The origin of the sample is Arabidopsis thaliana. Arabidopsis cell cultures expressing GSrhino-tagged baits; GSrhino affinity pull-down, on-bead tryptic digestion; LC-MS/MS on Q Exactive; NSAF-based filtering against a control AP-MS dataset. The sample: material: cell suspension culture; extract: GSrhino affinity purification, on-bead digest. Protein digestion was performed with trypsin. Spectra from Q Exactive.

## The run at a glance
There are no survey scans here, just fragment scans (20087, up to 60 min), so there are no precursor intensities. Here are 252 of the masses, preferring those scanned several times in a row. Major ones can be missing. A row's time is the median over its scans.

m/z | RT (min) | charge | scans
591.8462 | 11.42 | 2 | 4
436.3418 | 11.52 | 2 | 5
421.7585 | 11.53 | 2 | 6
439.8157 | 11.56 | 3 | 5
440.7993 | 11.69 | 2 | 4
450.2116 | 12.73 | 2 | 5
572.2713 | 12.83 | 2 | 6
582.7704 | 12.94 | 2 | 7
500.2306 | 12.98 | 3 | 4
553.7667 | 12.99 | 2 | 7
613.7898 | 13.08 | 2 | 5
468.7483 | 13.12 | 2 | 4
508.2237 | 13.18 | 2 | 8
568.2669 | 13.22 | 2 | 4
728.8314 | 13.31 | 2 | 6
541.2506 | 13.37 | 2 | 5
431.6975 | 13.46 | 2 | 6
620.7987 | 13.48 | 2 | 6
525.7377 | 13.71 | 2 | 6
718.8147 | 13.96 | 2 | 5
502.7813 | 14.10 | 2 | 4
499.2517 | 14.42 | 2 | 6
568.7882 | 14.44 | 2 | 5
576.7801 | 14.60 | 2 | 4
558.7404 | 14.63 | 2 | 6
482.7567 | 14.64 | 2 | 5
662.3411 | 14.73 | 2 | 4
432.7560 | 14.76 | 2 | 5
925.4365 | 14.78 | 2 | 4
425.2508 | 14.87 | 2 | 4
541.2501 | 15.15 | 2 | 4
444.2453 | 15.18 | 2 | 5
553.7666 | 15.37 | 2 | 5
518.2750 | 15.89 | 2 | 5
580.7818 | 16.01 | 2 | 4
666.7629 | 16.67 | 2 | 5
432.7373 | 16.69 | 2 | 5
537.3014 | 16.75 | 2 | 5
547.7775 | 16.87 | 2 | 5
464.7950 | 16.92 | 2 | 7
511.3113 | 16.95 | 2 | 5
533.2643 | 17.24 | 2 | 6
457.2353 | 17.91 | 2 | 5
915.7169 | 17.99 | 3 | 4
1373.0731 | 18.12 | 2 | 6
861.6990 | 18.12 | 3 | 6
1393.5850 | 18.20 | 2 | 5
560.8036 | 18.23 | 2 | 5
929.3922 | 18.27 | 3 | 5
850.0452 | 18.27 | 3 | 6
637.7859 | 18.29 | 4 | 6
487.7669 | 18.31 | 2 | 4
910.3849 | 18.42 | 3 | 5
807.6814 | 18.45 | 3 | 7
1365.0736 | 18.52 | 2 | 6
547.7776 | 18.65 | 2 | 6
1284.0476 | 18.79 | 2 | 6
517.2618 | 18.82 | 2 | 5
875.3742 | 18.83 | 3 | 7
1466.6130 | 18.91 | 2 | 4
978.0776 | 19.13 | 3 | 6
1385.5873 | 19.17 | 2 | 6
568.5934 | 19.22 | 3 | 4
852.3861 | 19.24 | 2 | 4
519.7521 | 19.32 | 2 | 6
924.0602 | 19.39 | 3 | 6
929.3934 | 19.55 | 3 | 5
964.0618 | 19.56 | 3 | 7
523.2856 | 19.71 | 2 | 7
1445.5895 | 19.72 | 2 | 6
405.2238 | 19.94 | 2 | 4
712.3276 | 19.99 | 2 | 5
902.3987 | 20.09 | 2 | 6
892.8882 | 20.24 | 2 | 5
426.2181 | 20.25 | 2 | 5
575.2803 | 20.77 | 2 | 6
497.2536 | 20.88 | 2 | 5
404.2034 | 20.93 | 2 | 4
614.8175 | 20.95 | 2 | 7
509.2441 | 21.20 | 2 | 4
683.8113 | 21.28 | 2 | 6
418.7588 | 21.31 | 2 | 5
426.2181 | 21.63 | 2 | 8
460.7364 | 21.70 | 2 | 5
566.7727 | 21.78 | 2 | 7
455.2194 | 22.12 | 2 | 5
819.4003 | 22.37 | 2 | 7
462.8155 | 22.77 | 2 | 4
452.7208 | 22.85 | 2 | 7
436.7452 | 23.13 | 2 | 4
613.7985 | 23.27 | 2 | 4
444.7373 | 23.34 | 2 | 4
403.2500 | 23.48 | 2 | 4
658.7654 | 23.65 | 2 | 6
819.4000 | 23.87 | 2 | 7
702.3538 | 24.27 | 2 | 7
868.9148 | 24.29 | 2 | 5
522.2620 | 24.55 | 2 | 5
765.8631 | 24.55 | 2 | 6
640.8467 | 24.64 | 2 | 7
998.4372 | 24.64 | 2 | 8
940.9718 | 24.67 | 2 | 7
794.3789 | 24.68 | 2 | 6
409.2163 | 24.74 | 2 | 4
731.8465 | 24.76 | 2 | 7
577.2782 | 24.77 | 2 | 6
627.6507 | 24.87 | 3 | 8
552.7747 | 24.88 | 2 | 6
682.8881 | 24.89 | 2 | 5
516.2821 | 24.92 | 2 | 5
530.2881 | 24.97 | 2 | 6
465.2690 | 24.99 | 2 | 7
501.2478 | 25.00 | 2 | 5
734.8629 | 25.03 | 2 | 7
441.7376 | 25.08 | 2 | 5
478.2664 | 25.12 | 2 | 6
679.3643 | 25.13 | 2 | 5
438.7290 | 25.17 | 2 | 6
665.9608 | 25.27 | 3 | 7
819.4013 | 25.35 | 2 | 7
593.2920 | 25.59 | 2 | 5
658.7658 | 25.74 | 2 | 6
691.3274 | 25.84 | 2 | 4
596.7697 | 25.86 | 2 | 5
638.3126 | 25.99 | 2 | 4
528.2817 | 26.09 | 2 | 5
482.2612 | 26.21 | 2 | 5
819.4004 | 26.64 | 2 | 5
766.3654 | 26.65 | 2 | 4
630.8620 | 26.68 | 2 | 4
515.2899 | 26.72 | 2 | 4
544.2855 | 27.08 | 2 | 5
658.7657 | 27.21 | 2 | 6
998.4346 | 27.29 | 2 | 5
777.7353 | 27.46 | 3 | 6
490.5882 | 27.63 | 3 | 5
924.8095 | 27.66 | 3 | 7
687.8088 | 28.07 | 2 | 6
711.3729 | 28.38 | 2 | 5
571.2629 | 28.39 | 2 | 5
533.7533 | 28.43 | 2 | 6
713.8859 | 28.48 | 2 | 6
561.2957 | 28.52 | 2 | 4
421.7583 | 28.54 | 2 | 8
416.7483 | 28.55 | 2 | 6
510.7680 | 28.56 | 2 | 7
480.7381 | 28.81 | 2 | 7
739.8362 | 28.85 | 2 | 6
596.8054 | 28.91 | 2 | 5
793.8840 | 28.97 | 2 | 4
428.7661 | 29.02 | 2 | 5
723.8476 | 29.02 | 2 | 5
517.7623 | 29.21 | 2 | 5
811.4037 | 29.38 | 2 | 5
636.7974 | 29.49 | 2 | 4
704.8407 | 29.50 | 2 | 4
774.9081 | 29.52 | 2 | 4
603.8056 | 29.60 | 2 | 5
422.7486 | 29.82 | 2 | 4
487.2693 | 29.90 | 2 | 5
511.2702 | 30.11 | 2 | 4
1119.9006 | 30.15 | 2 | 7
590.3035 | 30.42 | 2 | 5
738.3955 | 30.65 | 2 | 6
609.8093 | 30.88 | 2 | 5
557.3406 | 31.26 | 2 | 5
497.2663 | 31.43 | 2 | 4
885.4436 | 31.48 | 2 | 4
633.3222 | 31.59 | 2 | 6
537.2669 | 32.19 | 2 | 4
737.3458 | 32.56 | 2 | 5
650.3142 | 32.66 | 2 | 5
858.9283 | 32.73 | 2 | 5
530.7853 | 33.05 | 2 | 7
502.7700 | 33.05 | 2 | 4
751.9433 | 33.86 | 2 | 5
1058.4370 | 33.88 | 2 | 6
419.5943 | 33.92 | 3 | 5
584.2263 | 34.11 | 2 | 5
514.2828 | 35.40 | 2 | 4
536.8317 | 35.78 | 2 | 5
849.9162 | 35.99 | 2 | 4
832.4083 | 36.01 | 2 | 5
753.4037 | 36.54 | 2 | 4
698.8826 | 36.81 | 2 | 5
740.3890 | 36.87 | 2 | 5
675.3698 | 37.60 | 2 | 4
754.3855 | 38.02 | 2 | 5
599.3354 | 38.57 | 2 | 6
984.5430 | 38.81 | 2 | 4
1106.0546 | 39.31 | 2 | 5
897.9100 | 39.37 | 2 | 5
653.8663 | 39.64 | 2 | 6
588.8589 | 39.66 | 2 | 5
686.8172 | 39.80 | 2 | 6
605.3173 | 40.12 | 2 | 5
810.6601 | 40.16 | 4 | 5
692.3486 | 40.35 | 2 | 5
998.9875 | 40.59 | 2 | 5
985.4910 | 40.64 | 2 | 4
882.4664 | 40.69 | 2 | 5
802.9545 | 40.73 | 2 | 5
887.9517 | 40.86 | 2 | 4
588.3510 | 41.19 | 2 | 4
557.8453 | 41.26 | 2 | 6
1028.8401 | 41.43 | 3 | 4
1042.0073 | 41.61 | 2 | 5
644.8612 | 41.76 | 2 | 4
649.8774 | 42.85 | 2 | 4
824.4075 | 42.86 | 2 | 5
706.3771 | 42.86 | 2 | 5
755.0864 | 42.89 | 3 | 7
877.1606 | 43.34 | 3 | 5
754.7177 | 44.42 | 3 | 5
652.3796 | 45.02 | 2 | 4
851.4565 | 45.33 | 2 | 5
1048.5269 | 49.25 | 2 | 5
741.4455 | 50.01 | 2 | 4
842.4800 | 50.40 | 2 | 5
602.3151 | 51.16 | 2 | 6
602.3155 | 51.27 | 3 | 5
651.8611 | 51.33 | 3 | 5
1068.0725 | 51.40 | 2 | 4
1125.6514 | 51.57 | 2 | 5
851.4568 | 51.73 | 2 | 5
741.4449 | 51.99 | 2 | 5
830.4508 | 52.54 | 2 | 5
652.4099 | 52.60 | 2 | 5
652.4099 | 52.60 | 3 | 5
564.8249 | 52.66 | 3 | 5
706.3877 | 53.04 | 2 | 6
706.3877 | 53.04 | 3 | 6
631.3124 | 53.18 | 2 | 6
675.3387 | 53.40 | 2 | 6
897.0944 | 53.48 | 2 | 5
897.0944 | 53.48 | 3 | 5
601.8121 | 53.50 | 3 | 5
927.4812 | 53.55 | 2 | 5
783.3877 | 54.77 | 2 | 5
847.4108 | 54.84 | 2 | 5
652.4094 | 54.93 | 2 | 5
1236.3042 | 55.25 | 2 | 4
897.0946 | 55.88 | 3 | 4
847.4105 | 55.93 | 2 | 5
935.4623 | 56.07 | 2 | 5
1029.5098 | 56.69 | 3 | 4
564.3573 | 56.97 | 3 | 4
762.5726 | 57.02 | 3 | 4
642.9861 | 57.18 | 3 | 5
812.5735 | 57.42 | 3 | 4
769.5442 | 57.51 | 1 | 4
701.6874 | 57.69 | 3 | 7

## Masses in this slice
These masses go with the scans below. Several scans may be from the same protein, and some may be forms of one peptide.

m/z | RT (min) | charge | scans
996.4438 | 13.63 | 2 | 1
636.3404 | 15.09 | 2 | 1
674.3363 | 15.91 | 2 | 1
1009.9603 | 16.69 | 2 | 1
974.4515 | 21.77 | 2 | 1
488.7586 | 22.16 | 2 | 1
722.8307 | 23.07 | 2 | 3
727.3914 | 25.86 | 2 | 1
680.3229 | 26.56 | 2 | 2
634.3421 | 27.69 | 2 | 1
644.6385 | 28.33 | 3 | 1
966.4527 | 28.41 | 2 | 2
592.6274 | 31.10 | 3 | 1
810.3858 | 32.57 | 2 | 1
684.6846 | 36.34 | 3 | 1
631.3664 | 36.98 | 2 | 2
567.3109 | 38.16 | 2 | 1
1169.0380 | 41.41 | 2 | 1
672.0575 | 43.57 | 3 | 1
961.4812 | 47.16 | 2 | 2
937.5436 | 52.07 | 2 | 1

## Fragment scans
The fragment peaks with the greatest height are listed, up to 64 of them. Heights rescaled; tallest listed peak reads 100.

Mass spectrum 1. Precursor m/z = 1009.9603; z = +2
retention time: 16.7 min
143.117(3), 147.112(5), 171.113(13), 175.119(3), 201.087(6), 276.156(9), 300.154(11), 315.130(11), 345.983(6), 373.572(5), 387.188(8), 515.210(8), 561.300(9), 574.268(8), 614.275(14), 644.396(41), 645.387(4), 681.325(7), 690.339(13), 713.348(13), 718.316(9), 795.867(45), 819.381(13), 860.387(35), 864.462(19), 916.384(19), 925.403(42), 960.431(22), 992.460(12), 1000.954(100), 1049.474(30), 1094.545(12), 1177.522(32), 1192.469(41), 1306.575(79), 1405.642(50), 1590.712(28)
Explained peaks: 147.112 = y1 +K, 276.156 = y2 +E, 561.300 = y4 +RE, 690.339 = y5 +E, 819.381 = y6 +E, 1049.474 = y8 +TE, 1177.522 = y9 +Q, 1306.575 = y10 +E, 1405.642 = y11 +V, 1590.712 = y13 +GQ, 795.867 = y13 2+, 860.387 = y14 2+ +E, 960.431 = y16 2+ +AE, 171.113 = b2 +VA, 300.154 = b3 +E, 614.275 = b6 +EGQ, 713.348 = b7 +V, 387.188 = y3-H2O, 916.384 = y15-NH3 2+, 143.117 = a2, 1000.954 = prec-H2O 2+, 201.087 = int AE, 315.130 = int EGQ
ID: VAEEGQVEQTEEEREEK, confident, 99%
Source protein: Eukaryotic translation initiation factor 4G (EIF4G, Q76E23)

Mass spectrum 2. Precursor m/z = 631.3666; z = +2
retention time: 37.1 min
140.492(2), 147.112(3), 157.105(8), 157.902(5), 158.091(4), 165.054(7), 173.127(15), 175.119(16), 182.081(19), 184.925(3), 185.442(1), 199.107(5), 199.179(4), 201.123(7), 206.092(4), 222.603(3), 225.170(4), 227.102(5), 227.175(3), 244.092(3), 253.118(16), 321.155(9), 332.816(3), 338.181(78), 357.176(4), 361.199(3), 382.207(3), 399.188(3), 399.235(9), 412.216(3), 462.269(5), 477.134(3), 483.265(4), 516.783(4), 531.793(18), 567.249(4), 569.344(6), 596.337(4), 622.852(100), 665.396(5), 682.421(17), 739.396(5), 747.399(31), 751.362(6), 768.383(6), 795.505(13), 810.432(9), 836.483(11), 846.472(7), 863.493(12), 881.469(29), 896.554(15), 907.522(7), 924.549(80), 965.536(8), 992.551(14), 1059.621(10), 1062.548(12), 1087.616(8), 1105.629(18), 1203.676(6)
Explained peaks: 175.119 = y1 +R, 338.181 = y2 +Y, 863.493 = y7, 992.551 = y8 +E, 1105.629 = y9 +I, 399.235 = b3 +RIE, 569.344 = b5 +VA, 682.421 = b6 +L, 795.505 = b7 +I, 924.549 = b8 +E, 1087.616 = b9 +Y, 158.091 = y1-NH3, 321.155 = y2-NH3, 747.399 = y6-NH3, 846.472 = y7-NH3, 382.207 = b3-NH3, 665.396 = b6-NH3, 907.522 = b8-NH3, 896.554 = a8, 1059.621 = a9, 622.852 = prec-NH3 2+, 199.179 = int LI-CO, 227.175 = int LI
ID: RIEVALIEYR, confident, 99%
Source protein: Protein RRC1 (RRC1, Q9C5J3)

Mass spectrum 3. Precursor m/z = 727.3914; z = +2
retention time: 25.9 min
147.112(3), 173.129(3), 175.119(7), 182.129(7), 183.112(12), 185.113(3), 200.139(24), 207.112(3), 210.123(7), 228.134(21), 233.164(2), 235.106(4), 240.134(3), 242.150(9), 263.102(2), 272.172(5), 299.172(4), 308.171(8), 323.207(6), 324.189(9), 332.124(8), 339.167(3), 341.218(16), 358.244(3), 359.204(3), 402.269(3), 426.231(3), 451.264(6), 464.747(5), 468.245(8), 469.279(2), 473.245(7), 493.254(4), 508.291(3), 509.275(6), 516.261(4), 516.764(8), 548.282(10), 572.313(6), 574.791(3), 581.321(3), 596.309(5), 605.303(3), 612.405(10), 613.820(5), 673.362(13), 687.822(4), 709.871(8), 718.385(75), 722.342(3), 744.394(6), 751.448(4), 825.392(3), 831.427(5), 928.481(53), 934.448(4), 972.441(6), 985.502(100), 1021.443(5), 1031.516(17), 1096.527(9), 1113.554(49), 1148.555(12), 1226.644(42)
Explained peaks: 175.119 = y1 +R, 272.172 = y2 +P, 359.204 = y3 +S, 473.245 = y4 +N, 572.313 = y5 +V, 673.362 = y6 +T, 744.394 = y7 +A, 831.427 = y8 +S, 928.481 = y9 +P, 464.747 = y9 2+, 985.502 = y10 +G, 493.254 = y10 2+, 1113.554 = y11 +Q, 1226.644 = y12 +L, 613.820 = y12 2+, 228.134 = b2 +QV, 341.218 = b3 +L, 469.279 = b4 +Q, 1096.527 = y11-NH3, 548.282 = y11-H2O 2+, 605.303 = y12-NH3 2+, 210.123 = b2-H2O, 323.207 = b3-H2O, 324.189 = b3-NH3, 451.264 = b4-H2O, 508.291 = b5-H2O, 509.275 = b5-NH3, 200.139 = a2, 718.385 = prec-H2O 2+, 242.150 = int LQ, 299.172 = int LQG
ID: QVLQGPSATVNSPR, confident, 99%
Source protein: Eukaryotic translation initiation factor 4G (EIF4G, Q76E23)

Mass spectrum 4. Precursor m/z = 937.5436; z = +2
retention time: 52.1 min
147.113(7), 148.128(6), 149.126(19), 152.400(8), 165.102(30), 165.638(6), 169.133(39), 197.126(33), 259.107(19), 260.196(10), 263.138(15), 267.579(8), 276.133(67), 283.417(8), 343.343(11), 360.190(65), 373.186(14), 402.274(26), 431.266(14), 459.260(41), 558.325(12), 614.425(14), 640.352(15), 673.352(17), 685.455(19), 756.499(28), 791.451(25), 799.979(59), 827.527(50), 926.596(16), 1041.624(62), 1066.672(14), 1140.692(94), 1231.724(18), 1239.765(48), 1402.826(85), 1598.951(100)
Explained peaks: 147.113 = y1 +K, 260.196 = y2 +L, 402.274 = y4 +AA, 614.425 = y6 +IV, 685.455 = y7 +A, 756.499 = y8 +A, 827.527 = y9 +A, 926.596 = y10 +V, 1041.624 = y11 +D, 1140.692 = y12 +V, 1239.765 = y13 +V, 1402.826 = y14 +Y, 1598.951 = y16 +PV, 799.979 = y16 2+, 276.133 = b2 +FQ, 373.186 = b3 +P, 791.451 = y16-NH3 2+, 259.107 = b2-NH3, 169.133 = int PV-CO, 197.126 = int PV, 263.138 = int VY, 360.190 = int PVY, 459.260 = int PVYV, 558.325 = int PVYVV, 673.352 = int PVYVVD
ID: FQPVYVVDVAAAIVAALK, confident, 99%
Source protein: NADH dehydrogenase [ubiquinone] 1 alpha subcomplex subunit 9, mitochondrial (At2g20360, Q9SK66)

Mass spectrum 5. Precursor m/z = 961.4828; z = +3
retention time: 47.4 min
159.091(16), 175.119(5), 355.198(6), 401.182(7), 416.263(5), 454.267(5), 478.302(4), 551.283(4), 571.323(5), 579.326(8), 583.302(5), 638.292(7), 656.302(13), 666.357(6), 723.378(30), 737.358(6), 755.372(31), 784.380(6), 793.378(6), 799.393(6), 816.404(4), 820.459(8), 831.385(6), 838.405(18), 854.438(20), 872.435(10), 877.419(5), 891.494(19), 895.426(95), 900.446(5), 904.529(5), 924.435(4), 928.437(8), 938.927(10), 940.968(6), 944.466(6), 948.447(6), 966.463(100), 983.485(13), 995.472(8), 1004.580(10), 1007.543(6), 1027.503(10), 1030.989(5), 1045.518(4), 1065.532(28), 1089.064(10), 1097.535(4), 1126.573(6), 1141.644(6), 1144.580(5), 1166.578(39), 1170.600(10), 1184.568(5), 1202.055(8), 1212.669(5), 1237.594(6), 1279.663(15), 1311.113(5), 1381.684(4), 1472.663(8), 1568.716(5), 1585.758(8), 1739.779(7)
Explained peaks: -
ID: unassigned

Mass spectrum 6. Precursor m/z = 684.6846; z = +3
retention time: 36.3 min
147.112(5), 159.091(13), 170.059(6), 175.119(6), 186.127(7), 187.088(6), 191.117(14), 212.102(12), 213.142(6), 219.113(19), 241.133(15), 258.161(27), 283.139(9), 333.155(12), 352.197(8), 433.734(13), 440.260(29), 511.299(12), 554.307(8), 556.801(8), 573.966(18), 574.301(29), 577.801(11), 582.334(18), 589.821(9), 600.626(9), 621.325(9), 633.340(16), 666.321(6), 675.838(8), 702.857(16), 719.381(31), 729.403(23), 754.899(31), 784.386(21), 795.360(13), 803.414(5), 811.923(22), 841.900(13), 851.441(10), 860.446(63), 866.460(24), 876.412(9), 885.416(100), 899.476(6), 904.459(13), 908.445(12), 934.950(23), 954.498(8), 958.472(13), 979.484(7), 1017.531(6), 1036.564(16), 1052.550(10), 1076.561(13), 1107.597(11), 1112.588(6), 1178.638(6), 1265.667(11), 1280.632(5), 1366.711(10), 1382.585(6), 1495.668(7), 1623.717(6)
Explained peaks: -
ID: no peptide assigned

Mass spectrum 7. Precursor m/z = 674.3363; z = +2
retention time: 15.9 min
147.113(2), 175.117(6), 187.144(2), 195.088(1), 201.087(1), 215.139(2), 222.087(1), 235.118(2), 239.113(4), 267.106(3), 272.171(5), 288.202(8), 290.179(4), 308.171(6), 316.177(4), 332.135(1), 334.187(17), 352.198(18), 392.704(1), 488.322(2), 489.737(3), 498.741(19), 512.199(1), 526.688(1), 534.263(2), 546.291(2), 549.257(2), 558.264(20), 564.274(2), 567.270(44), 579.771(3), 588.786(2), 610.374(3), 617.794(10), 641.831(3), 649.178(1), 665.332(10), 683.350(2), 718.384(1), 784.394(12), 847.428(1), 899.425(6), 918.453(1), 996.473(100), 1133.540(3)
Explained peaks: 175.117 = y1 +R, 288.202 = y2 +L, 546.291 = y4 +EE, 683.350 = y5 +H, 784.394 = y6 +T, 392.704 = y6 2+, 899.425 = y7 +D, 996.473 = y8 +P, 498.741 = y8 2+, 1133.540 = y9 +H, 567.270 = y9 2+, 617.794 = y10 2+ +T, 215.139 = b2 +IT, 352.198 = b3 +H, 564.274 = b5 +PD, 665.332 = b6 +T, 489.737 = y8-H2O 2+, 558.264 = y9-H2O 2+, 334.187 = b3-H2O, 187.144 = a2, 235.118 = int HP, 239.113 = int TH, 267.106 = int HE
ID: ITHPDTHEELR, confident, 99%
Source protein: Eukaryotic translation initiation factor 4G (EIF4G, Q76E23)

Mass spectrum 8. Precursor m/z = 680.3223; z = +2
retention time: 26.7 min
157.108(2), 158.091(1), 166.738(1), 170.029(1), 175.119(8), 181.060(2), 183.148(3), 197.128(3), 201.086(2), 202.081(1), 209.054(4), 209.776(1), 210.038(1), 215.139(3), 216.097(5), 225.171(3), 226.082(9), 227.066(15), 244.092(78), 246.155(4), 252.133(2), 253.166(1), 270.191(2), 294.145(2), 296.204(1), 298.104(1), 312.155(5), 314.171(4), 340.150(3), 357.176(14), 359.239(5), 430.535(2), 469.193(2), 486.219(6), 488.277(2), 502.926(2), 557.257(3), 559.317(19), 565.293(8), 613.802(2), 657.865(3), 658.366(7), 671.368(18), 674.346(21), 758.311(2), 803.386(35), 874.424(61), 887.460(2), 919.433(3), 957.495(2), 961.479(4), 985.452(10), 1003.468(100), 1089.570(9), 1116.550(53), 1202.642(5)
Explained peaks: 175.119 = y1 +R, 246.155 = y2 +A, 359.239 = y3 +I, 488.277 = y4 +E, 559.317 = y5 +A, 674.346 = y6 +D, 803.386 = y7 +E, 874.424 = y8 +A, 1003.468 = y9 +E, 1116.550 = y10 +I, 244.092 = b2 +DQ, 357.176 = b3 +I, 486.219 = b4 +E, 557.257 = b5 +A, 157.108 = y1-H2O, 158.091 = y1-NH3, 985.452 = y9-H2O, 613.802 = y11-H2O 2+, 226.082 = b2-H2O, 227.066 = b2-NH3, 340.150 = b3-NH3, 469.193 = b4-NH3, 216.097 = a2, 201.086 = int EA, 314.171 = int IEA
ID: DQIEAEDAEIAR, confident, 99%
Source protein: hypothetical protein (AT9943_LOCUS19749, A0A7G2FG86)

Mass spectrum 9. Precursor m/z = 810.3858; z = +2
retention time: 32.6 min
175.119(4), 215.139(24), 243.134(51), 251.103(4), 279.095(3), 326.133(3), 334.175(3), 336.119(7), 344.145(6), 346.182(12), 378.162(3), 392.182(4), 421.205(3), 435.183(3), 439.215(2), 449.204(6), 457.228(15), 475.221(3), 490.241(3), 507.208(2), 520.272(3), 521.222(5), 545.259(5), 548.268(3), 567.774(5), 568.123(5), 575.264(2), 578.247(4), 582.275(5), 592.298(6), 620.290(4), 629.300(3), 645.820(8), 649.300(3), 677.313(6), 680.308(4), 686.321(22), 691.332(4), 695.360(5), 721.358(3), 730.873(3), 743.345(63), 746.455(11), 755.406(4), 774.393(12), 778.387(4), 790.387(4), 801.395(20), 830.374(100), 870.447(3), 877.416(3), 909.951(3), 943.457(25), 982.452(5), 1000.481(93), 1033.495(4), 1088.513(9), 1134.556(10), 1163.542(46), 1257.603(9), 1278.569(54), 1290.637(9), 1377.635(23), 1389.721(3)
Explained peaks: 175.119 = y1 +R, 346.182 = y3 +GN, 475.221 = y4 +E, 686.321 = y6 +PN, 743.345 = y7 +G, 830.374 = y8 +S, 943.457 = y9 +L, 1000.481 = y10 +G, 1163.542 = y11 +Y, 582.275 = y11 2+, 1278.569 = y12 +D, 1377.635 = y13 +V, 243.134 = b2 +LE, 457.228 = b4 +VD, 620.290 = b5 +Y, 677.313 = b6 +G, 439.215 = b4-H2O, 215.139 = a2, 592.298 = a5, 251.103 = int DY-CO, 279.095 = int DY, 326.133 = int EVD-H2O, 334.175 = int YGL, 336.119 = int DYG, 344.145 = int EVD, 378.162 = int VDY, 421.205 = int YGLS, 435.183 = int VDYG, 449.204 = int DYGL, 507.208 = int EVDY
ID: LEVDYGLSGPNEGNR, confident, 99%
Source protein: Protein RRC1 (RRC1, Q9C5J3)

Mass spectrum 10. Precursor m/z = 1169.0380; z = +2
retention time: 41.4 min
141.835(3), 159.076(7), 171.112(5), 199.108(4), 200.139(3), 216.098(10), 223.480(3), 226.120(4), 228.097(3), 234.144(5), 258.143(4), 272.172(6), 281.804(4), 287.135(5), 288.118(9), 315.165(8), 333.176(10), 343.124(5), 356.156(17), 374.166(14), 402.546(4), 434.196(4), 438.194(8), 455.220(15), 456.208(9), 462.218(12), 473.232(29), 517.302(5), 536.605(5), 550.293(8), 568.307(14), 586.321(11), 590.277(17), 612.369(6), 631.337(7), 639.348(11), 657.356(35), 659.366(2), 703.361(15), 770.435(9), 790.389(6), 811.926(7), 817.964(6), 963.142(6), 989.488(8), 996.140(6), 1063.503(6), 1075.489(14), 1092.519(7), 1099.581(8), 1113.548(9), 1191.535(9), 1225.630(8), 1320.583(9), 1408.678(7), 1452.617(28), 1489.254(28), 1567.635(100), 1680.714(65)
Explained peaks: 333.176 = y3 +ADK, 462.218 = y4 +E, 590.277 = y5 +Q, 703.361 = y6 +L, 1075.489 = y9 +ENE, 1452.617 = y12 +DFD, 1567.635 = y13 +D, 1680.714 = y14 +I, 159.076 = b2 +SA, 374.166 = b4 +SQ, 473.232 = b5 +V, 586.321 = b6 +L, 657.356 = b7 +A, 770.435 = b8 +I, 315.165 = y3-H2O, 228.097 = b3-H2O, 356.156 = b4-H2O, 455.220 = b5-H2O, 456.208 = b5-NH3, 568.307 = b6-H2O, 639.348 = b7-H2O, 216.098 = int SQ, 287.135 = int ASQ
ID: SASQVLAIDDFDENELQEADK, confident, 99%
Source protein: Cell division cycle 5-like protein (CDC5, P92948)

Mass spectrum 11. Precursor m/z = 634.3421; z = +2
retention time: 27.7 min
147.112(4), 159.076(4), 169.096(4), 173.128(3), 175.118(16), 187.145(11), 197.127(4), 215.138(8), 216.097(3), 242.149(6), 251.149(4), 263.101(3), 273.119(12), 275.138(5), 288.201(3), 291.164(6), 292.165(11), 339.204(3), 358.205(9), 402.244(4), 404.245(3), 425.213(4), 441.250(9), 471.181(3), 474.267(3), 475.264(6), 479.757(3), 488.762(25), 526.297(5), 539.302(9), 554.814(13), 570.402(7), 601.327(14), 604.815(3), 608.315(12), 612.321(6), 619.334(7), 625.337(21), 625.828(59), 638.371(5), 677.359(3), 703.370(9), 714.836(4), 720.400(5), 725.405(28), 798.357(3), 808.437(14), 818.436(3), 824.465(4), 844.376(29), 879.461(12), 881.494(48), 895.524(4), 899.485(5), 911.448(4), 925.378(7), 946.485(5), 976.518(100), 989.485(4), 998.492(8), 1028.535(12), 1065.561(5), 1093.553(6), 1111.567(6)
Explained peaks: -
ID: no reliable match

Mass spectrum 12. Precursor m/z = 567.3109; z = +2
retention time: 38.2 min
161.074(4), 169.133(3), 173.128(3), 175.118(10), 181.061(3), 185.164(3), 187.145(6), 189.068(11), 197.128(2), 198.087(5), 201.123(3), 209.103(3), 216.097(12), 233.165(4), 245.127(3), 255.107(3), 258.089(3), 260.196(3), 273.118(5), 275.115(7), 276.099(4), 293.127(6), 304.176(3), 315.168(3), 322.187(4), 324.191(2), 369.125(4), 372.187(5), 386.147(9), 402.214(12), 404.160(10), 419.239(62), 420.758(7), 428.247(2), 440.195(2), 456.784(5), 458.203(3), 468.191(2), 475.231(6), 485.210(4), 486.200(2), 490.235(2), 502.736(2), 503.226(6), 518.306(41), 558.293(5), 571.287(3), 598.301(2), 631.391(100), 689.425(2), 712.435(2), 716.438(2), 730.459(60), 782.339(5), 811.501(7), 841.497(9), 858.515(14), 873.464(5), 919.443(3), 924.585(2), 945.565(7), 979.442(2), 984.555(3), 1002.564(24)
Explained peaks: 175.118 = y1 +R, 322.187 = y2 +F, 419.239 = y3 +P, 518.306 = y4 +V, 631.391 = y5 +L, 730.459 = y6 +V, 858.515 = y7 +Q, 1002.564 = y9 +GS, 189.068 = b2 +MG, 276.099 = b3 +S, 404.160 = b4 +Q, 503.226 = b5 +V, 304.176 = y2-H2O, 402.214 = y3-NH3, 841.497 = y7-NH3, 984.555 = y9-H2O, 258.089 = b3-H2O, 386.147 = b4-H2O, 486.200 = b5-NH3, 598.301 = b6-H2O, 161.074 = a2, 475.231 = a5, 169.133 = int VP-CO, 197.128 = int VP, 198.087 = int SQ-H2O, 216.097 = int SQ, 245.127 = int PF, 255.107 = int GSQ-H2O, 273.118 = int GSQ, 315.168 = int SQV, 372.187 = int GSQV, 428.247 = int SQVL
ID: MGSQVLVPFR, confident, 99%
Source protein: NADH dehydrogenase [ubiquinone] 1 alpha subcomplex subunit 9, mitochondrial (At2g20360, Q9SK66)

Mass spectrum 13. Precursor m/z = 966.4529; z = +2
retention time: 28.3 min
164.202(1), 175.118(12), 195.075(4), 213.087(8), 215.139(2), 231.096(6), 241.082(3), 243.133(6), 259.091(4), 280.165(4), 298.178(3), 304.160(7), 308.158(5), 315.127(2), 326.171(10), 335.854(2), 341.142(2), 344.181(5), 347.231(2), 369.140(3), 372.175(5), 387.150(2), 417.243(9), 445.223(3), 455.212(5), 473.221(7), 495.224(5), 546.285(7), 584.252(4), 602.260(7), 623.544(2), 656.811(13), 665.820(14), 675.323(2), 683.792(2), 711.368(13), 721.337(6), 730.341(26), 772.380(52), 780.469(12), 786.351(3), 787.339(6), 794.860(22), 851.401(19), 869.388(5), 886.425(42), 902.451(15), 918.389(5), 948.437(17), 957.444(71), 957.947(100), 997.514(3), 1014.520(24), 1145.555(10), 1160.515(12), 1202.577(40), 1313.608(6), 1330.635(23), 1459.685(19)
Explained peaks: 175.118 = y1 +R, 304.160 = y2 +E, 417.243 = y3 +I, 546.285 = y4 +E, 675.323 = y5 +E, 772.380 = y6 +P, 886.425 = y7 +N, 1014.520 = y8 +K, 1145.555 = y9 +M, 1202.577 = y10 +G, 1330.635 = y11 +Q, 665.820 = y11 2+, 1459.685 = y12 +E, 730.341 = y12 2+, 794.860 = y13 2+ +E, 851.401 = y14 2+ +L, 231.096 = b2 +ET, 344.181 = b3 +L, 473.221 = b4 +E, 602.260 = b5 +E, 787.339 = b7 +QG, 918.389 = b8 +M, 1160.515 = b10 +KN, 869.388 = y7-NH3, 1313.608 = y11-NH3, 656.811 = y11-H2O 2+, 721.337 = y12-H2O 2+, 786.351 = y13-NH3 2+, 213.087 = b2-H2O, 326.171 = b3-H2O, 455.212 = b4-H2O, 584.252 = b5-H2O, 445.223 = a4, 957.444 = prec-H2O 2+, 957.947 = prec-NH3 2+, 215.139 = int TL, 241.082 = int EE-H2O, 243.133 = int LE, 259.091 = int EE, 315.127 = int EQG, 341.142 = int NPE, 369.140 = int EEQ-H2O, 372.175 = int LEE, 387.150 = int EEQ
ID: ETLEEQGMKNPEEIER, confident, 99%
Source protein: Protein RRC1 (RRC1, Q9C5J3)

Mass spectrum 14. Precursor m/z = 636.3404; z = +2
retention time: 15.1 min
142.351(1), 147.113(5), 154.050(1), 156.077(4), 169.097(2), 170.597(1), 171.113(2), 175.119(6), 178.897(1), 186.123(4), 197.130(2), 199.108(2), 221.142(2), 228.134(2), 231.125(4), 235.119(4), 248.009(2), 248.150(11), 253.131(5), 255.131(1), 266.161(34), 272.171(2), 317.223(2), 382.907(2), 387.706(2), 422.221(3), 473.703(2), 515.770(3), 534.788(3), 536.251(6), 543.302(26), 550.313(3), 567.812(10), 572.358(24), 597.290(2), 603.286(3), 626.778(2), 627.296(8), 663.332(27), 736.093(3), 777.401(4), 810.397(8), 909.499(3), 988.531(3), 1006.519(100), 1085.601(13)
Explained peaks: 147.113 = y1 +K, 422.221 = y4 +SST, 663.332 = y7 +PGS, 810.397 = y8 +F, 1006.519 = y10 +PV, 567.812 = y11 2+ +K, 266.161 = b2 +HK, 248.150 = b2-H2O, 197.130 = int PV
ID: HKPVFPGSSSTK, probable, 90%
Source protein: Protein EMSY-LIKE 4 (EML4, Q08A72)

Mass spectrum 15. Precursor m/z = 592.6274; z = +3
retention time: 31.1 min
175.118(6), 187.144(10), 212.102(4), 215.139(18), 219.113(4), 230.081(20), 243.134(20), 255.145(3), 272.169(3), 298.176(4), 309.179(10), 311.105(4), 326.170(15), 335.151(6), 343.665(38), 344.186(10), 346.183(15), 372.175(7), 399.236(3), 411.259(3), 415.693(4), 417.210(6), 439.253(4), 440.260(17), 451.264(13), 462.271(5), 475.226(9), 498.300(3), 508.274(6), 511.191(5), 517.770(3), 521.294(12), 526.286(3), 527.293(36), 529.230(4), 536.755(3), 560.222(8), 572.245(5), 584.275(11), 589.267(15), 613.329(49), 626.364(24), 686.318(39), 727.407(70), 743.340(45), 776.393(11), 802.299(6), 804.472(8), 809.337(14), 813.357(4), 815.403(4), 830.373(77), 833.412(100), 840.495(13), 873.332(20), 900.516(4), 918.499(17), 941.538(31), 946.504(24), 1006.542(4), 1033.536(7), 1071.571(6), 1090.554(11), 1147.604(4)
Against scan 9, this peptide measures about 156.10 Da heavier. Shared peaks include scan 9's y1, y3, y4, y6, y7 and y8. Moved by the same mass: that scan's b2 to 399.236 (b3 here), b4 to 613.329 (b5 here), b5 to 776.393 (b6 here), b6 to 833.412 (b7 here).
Explained peaks: 175.118 = y1 +R, 346.183 = y3 +GN, 475.226 = y4 +E, 589.267 = y5 +N, 686.318 = y6 +P, 343.665 = y6 2+, 743.340 = y7 +G, 372.175 = y7 2+, 830.373 = y8 +S, 415.693 = y8 2+, 399.236 = b3 +RLE, 498.300 = b4 +V, 613.329 = b5 +D, 776.393 = b6 +Y, 833.412 = b7 +G, 417.210 = b7 2+, 946.504 = b8 +L, 1033.536 = b9 +S, 1090.554 = b10 +G, 572.245 = y5-NH3, 335.151 = y6-NH3 2+, 813.357 = y8-NH3, 815.403 = b7-H2O, 918.499 = a8, 212.102 = int PN, 215.139 = int LE-CO, 243.134 = int LE
ID: RLEVDYGLSGPNEGNR, confident, 99%
Source protein: Protein RRC1 (RRC1, Q9C5J3)

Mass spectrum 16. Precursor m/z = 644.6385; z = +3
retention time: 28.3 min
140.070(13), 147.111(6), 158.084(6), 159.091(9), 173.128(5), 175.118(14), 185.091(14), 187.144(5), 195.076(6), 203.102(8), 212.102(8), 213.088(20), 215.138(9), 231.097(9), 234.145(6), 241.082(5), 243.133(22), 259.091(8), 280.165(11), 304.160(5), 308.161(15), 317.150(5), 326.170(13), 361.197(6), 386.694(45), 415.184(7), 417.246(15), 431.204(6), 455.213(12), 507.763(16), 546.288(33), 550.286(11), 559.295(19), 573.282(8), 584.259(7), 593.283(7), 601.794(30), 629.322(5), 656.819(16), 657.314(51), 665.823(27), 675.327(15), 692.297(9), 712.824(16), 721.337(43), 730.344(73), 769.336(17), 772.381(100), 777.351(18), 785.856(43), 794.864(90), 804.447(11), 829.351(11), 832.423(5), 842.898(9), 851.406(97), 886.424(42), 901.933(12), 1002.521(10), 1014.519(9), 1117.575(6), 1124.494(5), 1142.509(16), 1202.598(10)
The same neutral mass as scan 13, at another charge and at about the same time. The peaks in common include that scan's y5, y6, y7, y8, y11 2+, y12 2+, y13 2+ and y14 2+.
Explained peaks: 175.118 = y1 +R, 304.160 = y2 +E, 417.246 = y3 +I, 546.288 = y4 +E, 675.327 = y5 +E, 772.381 = y6 +P, 386.694 = y6 2+, 886.424 = y7 +N, 1014.519 = y8 +K, 507.763 = y8 2+, 573.282 = y9 2+ +M, 601.794 = y10 2+ +G, 665.823 = y11 2+ +Q, 730.344 = y12 2+ +E, 794.864 = y13 2+ +E, 851.406 = y14 2+ +L, 901.933 = y15 2+ +T, 231.097 = b2 +ET, 657.314 = y5-H2O, 593.283 = y10-NH3 2+, 656.819 = y11-H2O 2+, 721.337 = y12-H2O 2+, 785.856 = y13-H2O 2+, 842.898 = y14-NH3 2+, 213.088 = b2-H2O, 326.170 = b3-H2O, 455.213 = b4-H2O, 584.259 = b5-H2O, 769.336 = b7-H2O, 1142.509 = b10-H2O, 203.102 = a2, 187.144 = int TL-CO, 212.102 = int NP, 215.138 = int TL, 241.082 = int EE-H2O, 243.133 = int LE, 259.091 = int EE, 431.204 = int GMKN
ID: ETLEEQGMKNPEEIER, confident, 99%
Source protein: Protein RRC1 (RRC1, Q9C5J3)

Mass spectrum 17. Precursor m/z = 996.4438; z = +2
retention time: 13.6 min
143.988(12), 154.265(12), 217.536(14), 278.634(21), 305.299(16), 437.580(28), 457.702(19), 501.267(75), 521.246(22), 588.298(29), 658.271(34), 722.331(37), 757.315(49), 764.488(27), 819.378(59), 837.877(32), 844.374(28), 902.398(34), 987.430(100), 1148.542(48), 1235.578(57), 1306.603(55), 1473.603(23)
Explained peaks: 501.267 = y4, 588.298 = y5 +S, 819.378 = y8 +SGS, 1148.542 = y11 +SEI, 1235.578 = y12 +S, 1306.603 = y13 +A, 722.331 = y14 2+ +H, 837.877 = y17 2+ +GSS, 902.398 = y18 2+ +E, 757.315 = b8, 1473.603 = b16-H2O, 987.430 = prec-H2O 2+
ID: STEGSSHASSEISGSSPQEK, probable, 90%
Source protein: Eukaryotic translation initiation factor 4G (EIF4G, Q76E23)

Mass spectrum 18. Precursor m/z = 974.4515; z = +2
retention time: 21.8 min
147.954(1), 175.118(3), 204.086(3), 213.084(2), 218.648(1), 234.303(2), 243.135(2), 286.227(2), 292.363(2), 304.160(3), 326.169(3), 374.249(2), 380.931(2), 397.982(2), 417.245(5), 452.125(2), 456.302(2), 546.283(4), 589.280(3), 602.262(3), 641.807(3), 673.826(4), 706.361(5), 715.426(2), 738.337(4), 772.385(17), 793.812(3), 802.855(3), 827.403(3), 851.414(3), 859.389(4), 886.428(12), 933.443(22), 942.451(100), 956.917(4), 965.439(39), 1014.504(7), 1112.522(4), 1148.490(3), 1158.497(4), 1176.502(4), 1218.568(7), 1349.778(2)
Against scan 16, this peptide measures about 15.99 Da heavier. Shared peaks include that scan's y1, y2, y3, y4, y6, y7 and y8. Moved by the same mass, divided by the ion's charge: scan 16's y11 2+ to 673.826, y12 2+ to 738.337, y13 2+ to 802.855, y14 2+ to 859.389.
Explained peaks: 175.118 = y1 +R, 304.160 = y2 +E, 417.245 = y3 +I, 546.283 = y4 +E, 772.385 = y6 +PE, 886.428 = y7 +N, 1014.504 = y8 +K, 1218.568 = y10 +GM(+15.99), 673.826 = y11 2+ +Q, 738.337 = y12 2+ +E, 802.855 = y13 2+ +E, 859.389 = y14 2+ +L, 602.262 = b5, 1176.502 = b10, 827.403 = y14-CH4SO 2+, 213.084 = b2-H2O, 326.169 = b3-H2O, 1158.497 = b10-H2O, 942.451 = prec-CH4SO 2+, 965.439 = prec-H2O 2+
ID: ETLEEQGM(+15.99)KNPEEIER, confident, 99%
Source protein: Protein RRC1 (RRC1, Q9C5J3)

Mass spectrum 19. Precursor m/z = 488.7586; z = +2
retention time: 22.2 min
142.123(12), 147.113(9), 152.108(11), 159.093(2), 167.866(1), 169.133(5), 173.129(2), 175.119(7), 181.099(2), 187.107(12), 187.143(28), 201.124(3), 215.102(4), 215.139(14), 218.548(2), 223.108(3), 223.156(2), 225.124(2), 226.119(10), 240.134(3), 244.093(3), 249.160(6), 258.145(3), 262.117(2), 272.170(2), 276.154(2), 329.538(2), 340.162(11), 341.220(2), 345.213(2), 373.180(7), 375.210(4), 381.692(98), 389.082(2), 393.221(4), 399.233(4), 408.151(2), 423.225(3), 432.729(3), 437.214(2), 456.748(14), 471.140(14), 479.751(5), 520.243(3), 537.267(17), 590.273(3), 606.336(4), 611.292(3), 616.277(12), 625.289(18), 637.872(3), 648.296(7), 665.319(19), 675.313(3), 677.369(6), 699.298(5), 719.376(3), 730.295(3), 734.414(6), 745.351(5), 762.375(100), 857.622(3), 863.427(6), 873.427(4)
Explained peaks: 147.113 = y1 +K, 276.154 = y2 +E, 423.225 = y3 +F, 537.267 = y4 +N, 665.319 = y5 +Q, 762.375 = y6 +P, 381.692 = y6 2+, 863.427 = y7 +T, 215.139 = b2 +LT, 258.145 = y2-H2O, 520.243 = y4-NH3, 648.296 = y5-NH3, 745.351 = y6-NH3, 373.180 = y6-NH3 2+, 187.143 = a2, 479.751 = prec-H2O 2+, 226.119 = int PQ, 262.117 = int NF, 340.162 = int PQN
ID: LTPQNFEK, confident, 99%
Source protein: Eukaryotic translation initiation factor 4G (EIF4G, Q76E23)

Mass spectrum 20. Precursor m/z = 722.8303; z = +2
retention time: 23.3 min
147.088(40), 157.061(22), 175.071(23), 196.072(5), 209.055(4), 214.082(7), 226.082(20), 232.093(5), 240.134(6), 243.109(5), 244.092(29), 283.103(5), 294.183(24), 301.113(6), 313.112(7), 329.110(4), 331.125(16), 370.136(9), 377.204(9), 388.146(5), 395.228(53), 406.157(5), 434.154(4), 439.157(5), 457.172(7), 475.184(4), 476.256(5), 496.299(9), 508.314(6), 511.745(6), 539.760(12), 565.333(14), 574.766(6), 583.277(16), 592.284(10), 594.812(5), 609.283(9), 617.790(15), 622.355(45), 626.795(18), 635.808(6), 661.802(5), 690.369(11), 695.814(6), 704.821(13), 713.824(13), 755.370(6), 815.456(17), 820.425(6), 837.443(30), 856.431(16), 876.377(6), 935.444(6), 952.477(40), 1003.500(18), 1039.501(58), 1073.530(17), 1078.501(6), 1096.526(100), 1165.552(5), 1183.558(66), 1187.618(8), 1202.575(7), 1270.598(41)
Explained peaks: 294.183 = y2 +FK, 395.228 = y3 +T, 508.314 = y4 +I, 565.333 = y5 +G, 622.355 = y6 +G, 837.443 = y8 +NT, 952.477 = y9 +D, 1039.501 = y10 +S, 1096.526 = y11 +G, 1183.558 = y12 +S, 592.284 = y12 2+, 1270.598 = y13 +S, 635.808 = y13 2+, 175.071 = b2 +SS, 406.157 = b5 +SSG, 820.425 = y8-NH3, 935.444 = y9-NH3, 511.745 = y10-NH3 2+, 1078.501 = y11-H2O, 539.760 = y11-H2O 2+, 1165.552 = y12-H2O, 583.277 = y12-H2O 2+, 626.795 = y13-H2O 2+, 157.061 = b2-H2O, 244.092 = b3-H2O, 331.125 = b4-H2O, 388.146 = b5-H2O, 475.184 = b6-H2O, 713.824 = prec-H2O 2+, 214.082 = int SSG-H2O, 232.093 = int SSG
ID: SSSSGSDNTGGITFK, confident, 99%
Source protein: Protein RRC1 (RRC1, Q9C5J3)
Another precursor seems to contribute: NQEEEPELVTEK, charge 2, m/z 722.84; its peaks: 243.109 = b2, 377.204 = y3, 815.456 = y7, 1073.530 = y9, 1202.575 = y10

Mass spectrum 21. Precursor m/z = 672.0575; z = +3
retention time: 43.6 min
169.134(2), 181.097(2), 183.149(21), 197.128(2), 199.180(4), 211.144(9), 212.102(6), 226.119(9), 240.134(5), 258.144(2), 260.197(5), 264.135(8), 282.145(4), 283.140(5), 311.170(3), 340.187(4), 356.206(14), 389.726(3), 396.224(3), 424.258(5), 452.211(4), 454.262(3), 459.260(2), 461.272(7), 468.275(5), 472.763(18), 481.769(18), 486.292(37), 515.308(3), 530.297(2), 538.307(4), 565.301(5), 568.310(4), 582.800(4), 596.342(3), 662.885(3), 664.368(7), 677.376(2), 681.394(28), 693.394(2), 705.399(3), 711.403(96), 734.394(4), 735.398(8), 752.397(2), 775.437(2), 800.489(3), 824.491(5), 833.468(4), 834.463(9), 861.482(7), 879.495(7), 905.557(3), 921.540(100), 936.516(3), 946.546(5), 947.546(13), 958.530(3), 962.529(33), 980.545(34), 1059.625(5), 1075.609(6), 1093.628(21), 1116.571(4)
Explained peaks: 260.197 = y2 +LK, 486.292 = y4 +PE, 711.403 = y6 +PQ, 356.206 = y6 2+, 824.491 = y7 +I, 921.540 = y8 +P, 461.272 = y8 2+, 258.144 = b2 +KE, 454.262 = b4 +PV, 568.310 = b5 +N, 681.394 = b6 +L, 389.726 = b7 2+ +P, 879.495 = b8 +T, 980.545 = b9 +T, 1093.628 = b10 +I, 596.342 = y5-H2O, 693.394 = y6-H2O, 240.134 = b2-H2O, 664.368 = b6-NH3, 861.482 = b8-H2O, 962.529 = b9-H2O, 481.769 = b9-H2O 2+, 1075.609 = b10-H2O, 538.307 = b10-H2O 2+, 169.134 = int PV-CO, 183.149 = int LP-CO, 197.128 = int PV, 211.144 = int LP, 226.119 = int PQ, 311.170 = int PVN, 340.187 = int PEL, 424.258 = int PVNL, 452.211 = int PQPE, 565.301 = int PQPEL
ID: KEPVNLPTTIPIPQPELK, confident, 99%
Source protein: Protein RRC1 (RRC1, Q9C5J3)

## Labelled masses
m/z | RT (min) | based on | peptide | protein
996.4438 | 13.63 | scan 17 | STEGSSHASSEISGSSPQEK | EIF4G
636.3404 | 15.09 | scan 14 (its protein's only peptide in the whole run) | HKPVFPGSSSTK | EML4 (rests on one peptide)
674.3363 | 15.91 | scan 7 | ITHPDTHEELR | EIF4G
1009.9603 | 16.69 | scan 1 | VAEEGQVEQTEEEREEK | EIF4G
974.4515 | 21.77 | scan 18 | ETLEEQGM(+15.99)KNPEEIER | RRC1
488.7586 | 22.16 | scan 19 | LTPQNFEK | EIF4G
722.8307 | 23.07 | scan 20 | SSSSGSDNTGGITFK | RRC1
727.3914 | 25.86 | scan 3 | QVLQGPSATVNSPR | EIF4G
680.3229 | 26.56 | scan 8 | DQIEAEDAEIAR | hypothetical protein (A0A7G2FG86)
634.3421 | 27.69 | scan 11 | unknown | -
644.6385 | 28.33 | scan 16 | ETLEEQGMKNPEEIER | RRC1
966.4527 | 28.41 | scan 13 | ETLEEQGMKNPEEIER | RRC1
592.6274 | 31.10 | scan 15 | RLEVDYGLSGPNEGNR | RRC1
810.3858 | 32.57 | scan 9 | LEVDYGLSGPNEGNR | RRC1
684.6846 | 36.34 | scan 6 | unknown | -
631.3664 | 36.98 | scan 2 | RIEVALIEYR | RRC1
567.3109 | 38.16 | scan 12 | MGSQVLVPFR | At2g20360
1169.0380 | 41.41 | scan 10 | SASQVLAIDDFDENELQEADK | CDC5
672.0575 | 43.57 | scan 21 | KEPVNLPTTIPIPQPELK | RRC1
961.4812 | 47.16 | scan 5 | unknown | -
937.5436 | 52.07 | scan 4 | FQPVYVVDVAAAIVAALK | At2g20360

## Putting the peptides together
- Scans 1, 3, 7, 17 and 19: 5 peptides of Eukaryotic translation initiation factor 4G (EIF4G, Q76E23). These scans cover residues 378-388, 697-716, 1106-1113, 1198-1214 and 1518-1531 of its 1727 residues.
- Scans 2, 9, 13, 15, 16, 18, 20 and 21: 6 peptides of Protein RRC1 (RRC1, Q9C5J3). These scans cover residues 709-726, 757-771, 801-826 and 834-849 of its 946 residues.
- Scans 4 and 12: 2 peptides of NADH dehydrogenase [ubiquinone] 1 alpha subcomplex subunit 9, mitochondrial (At2g20360, Q9SK66). These scans cover residues 91-100 and 253-270 of its 402 residues.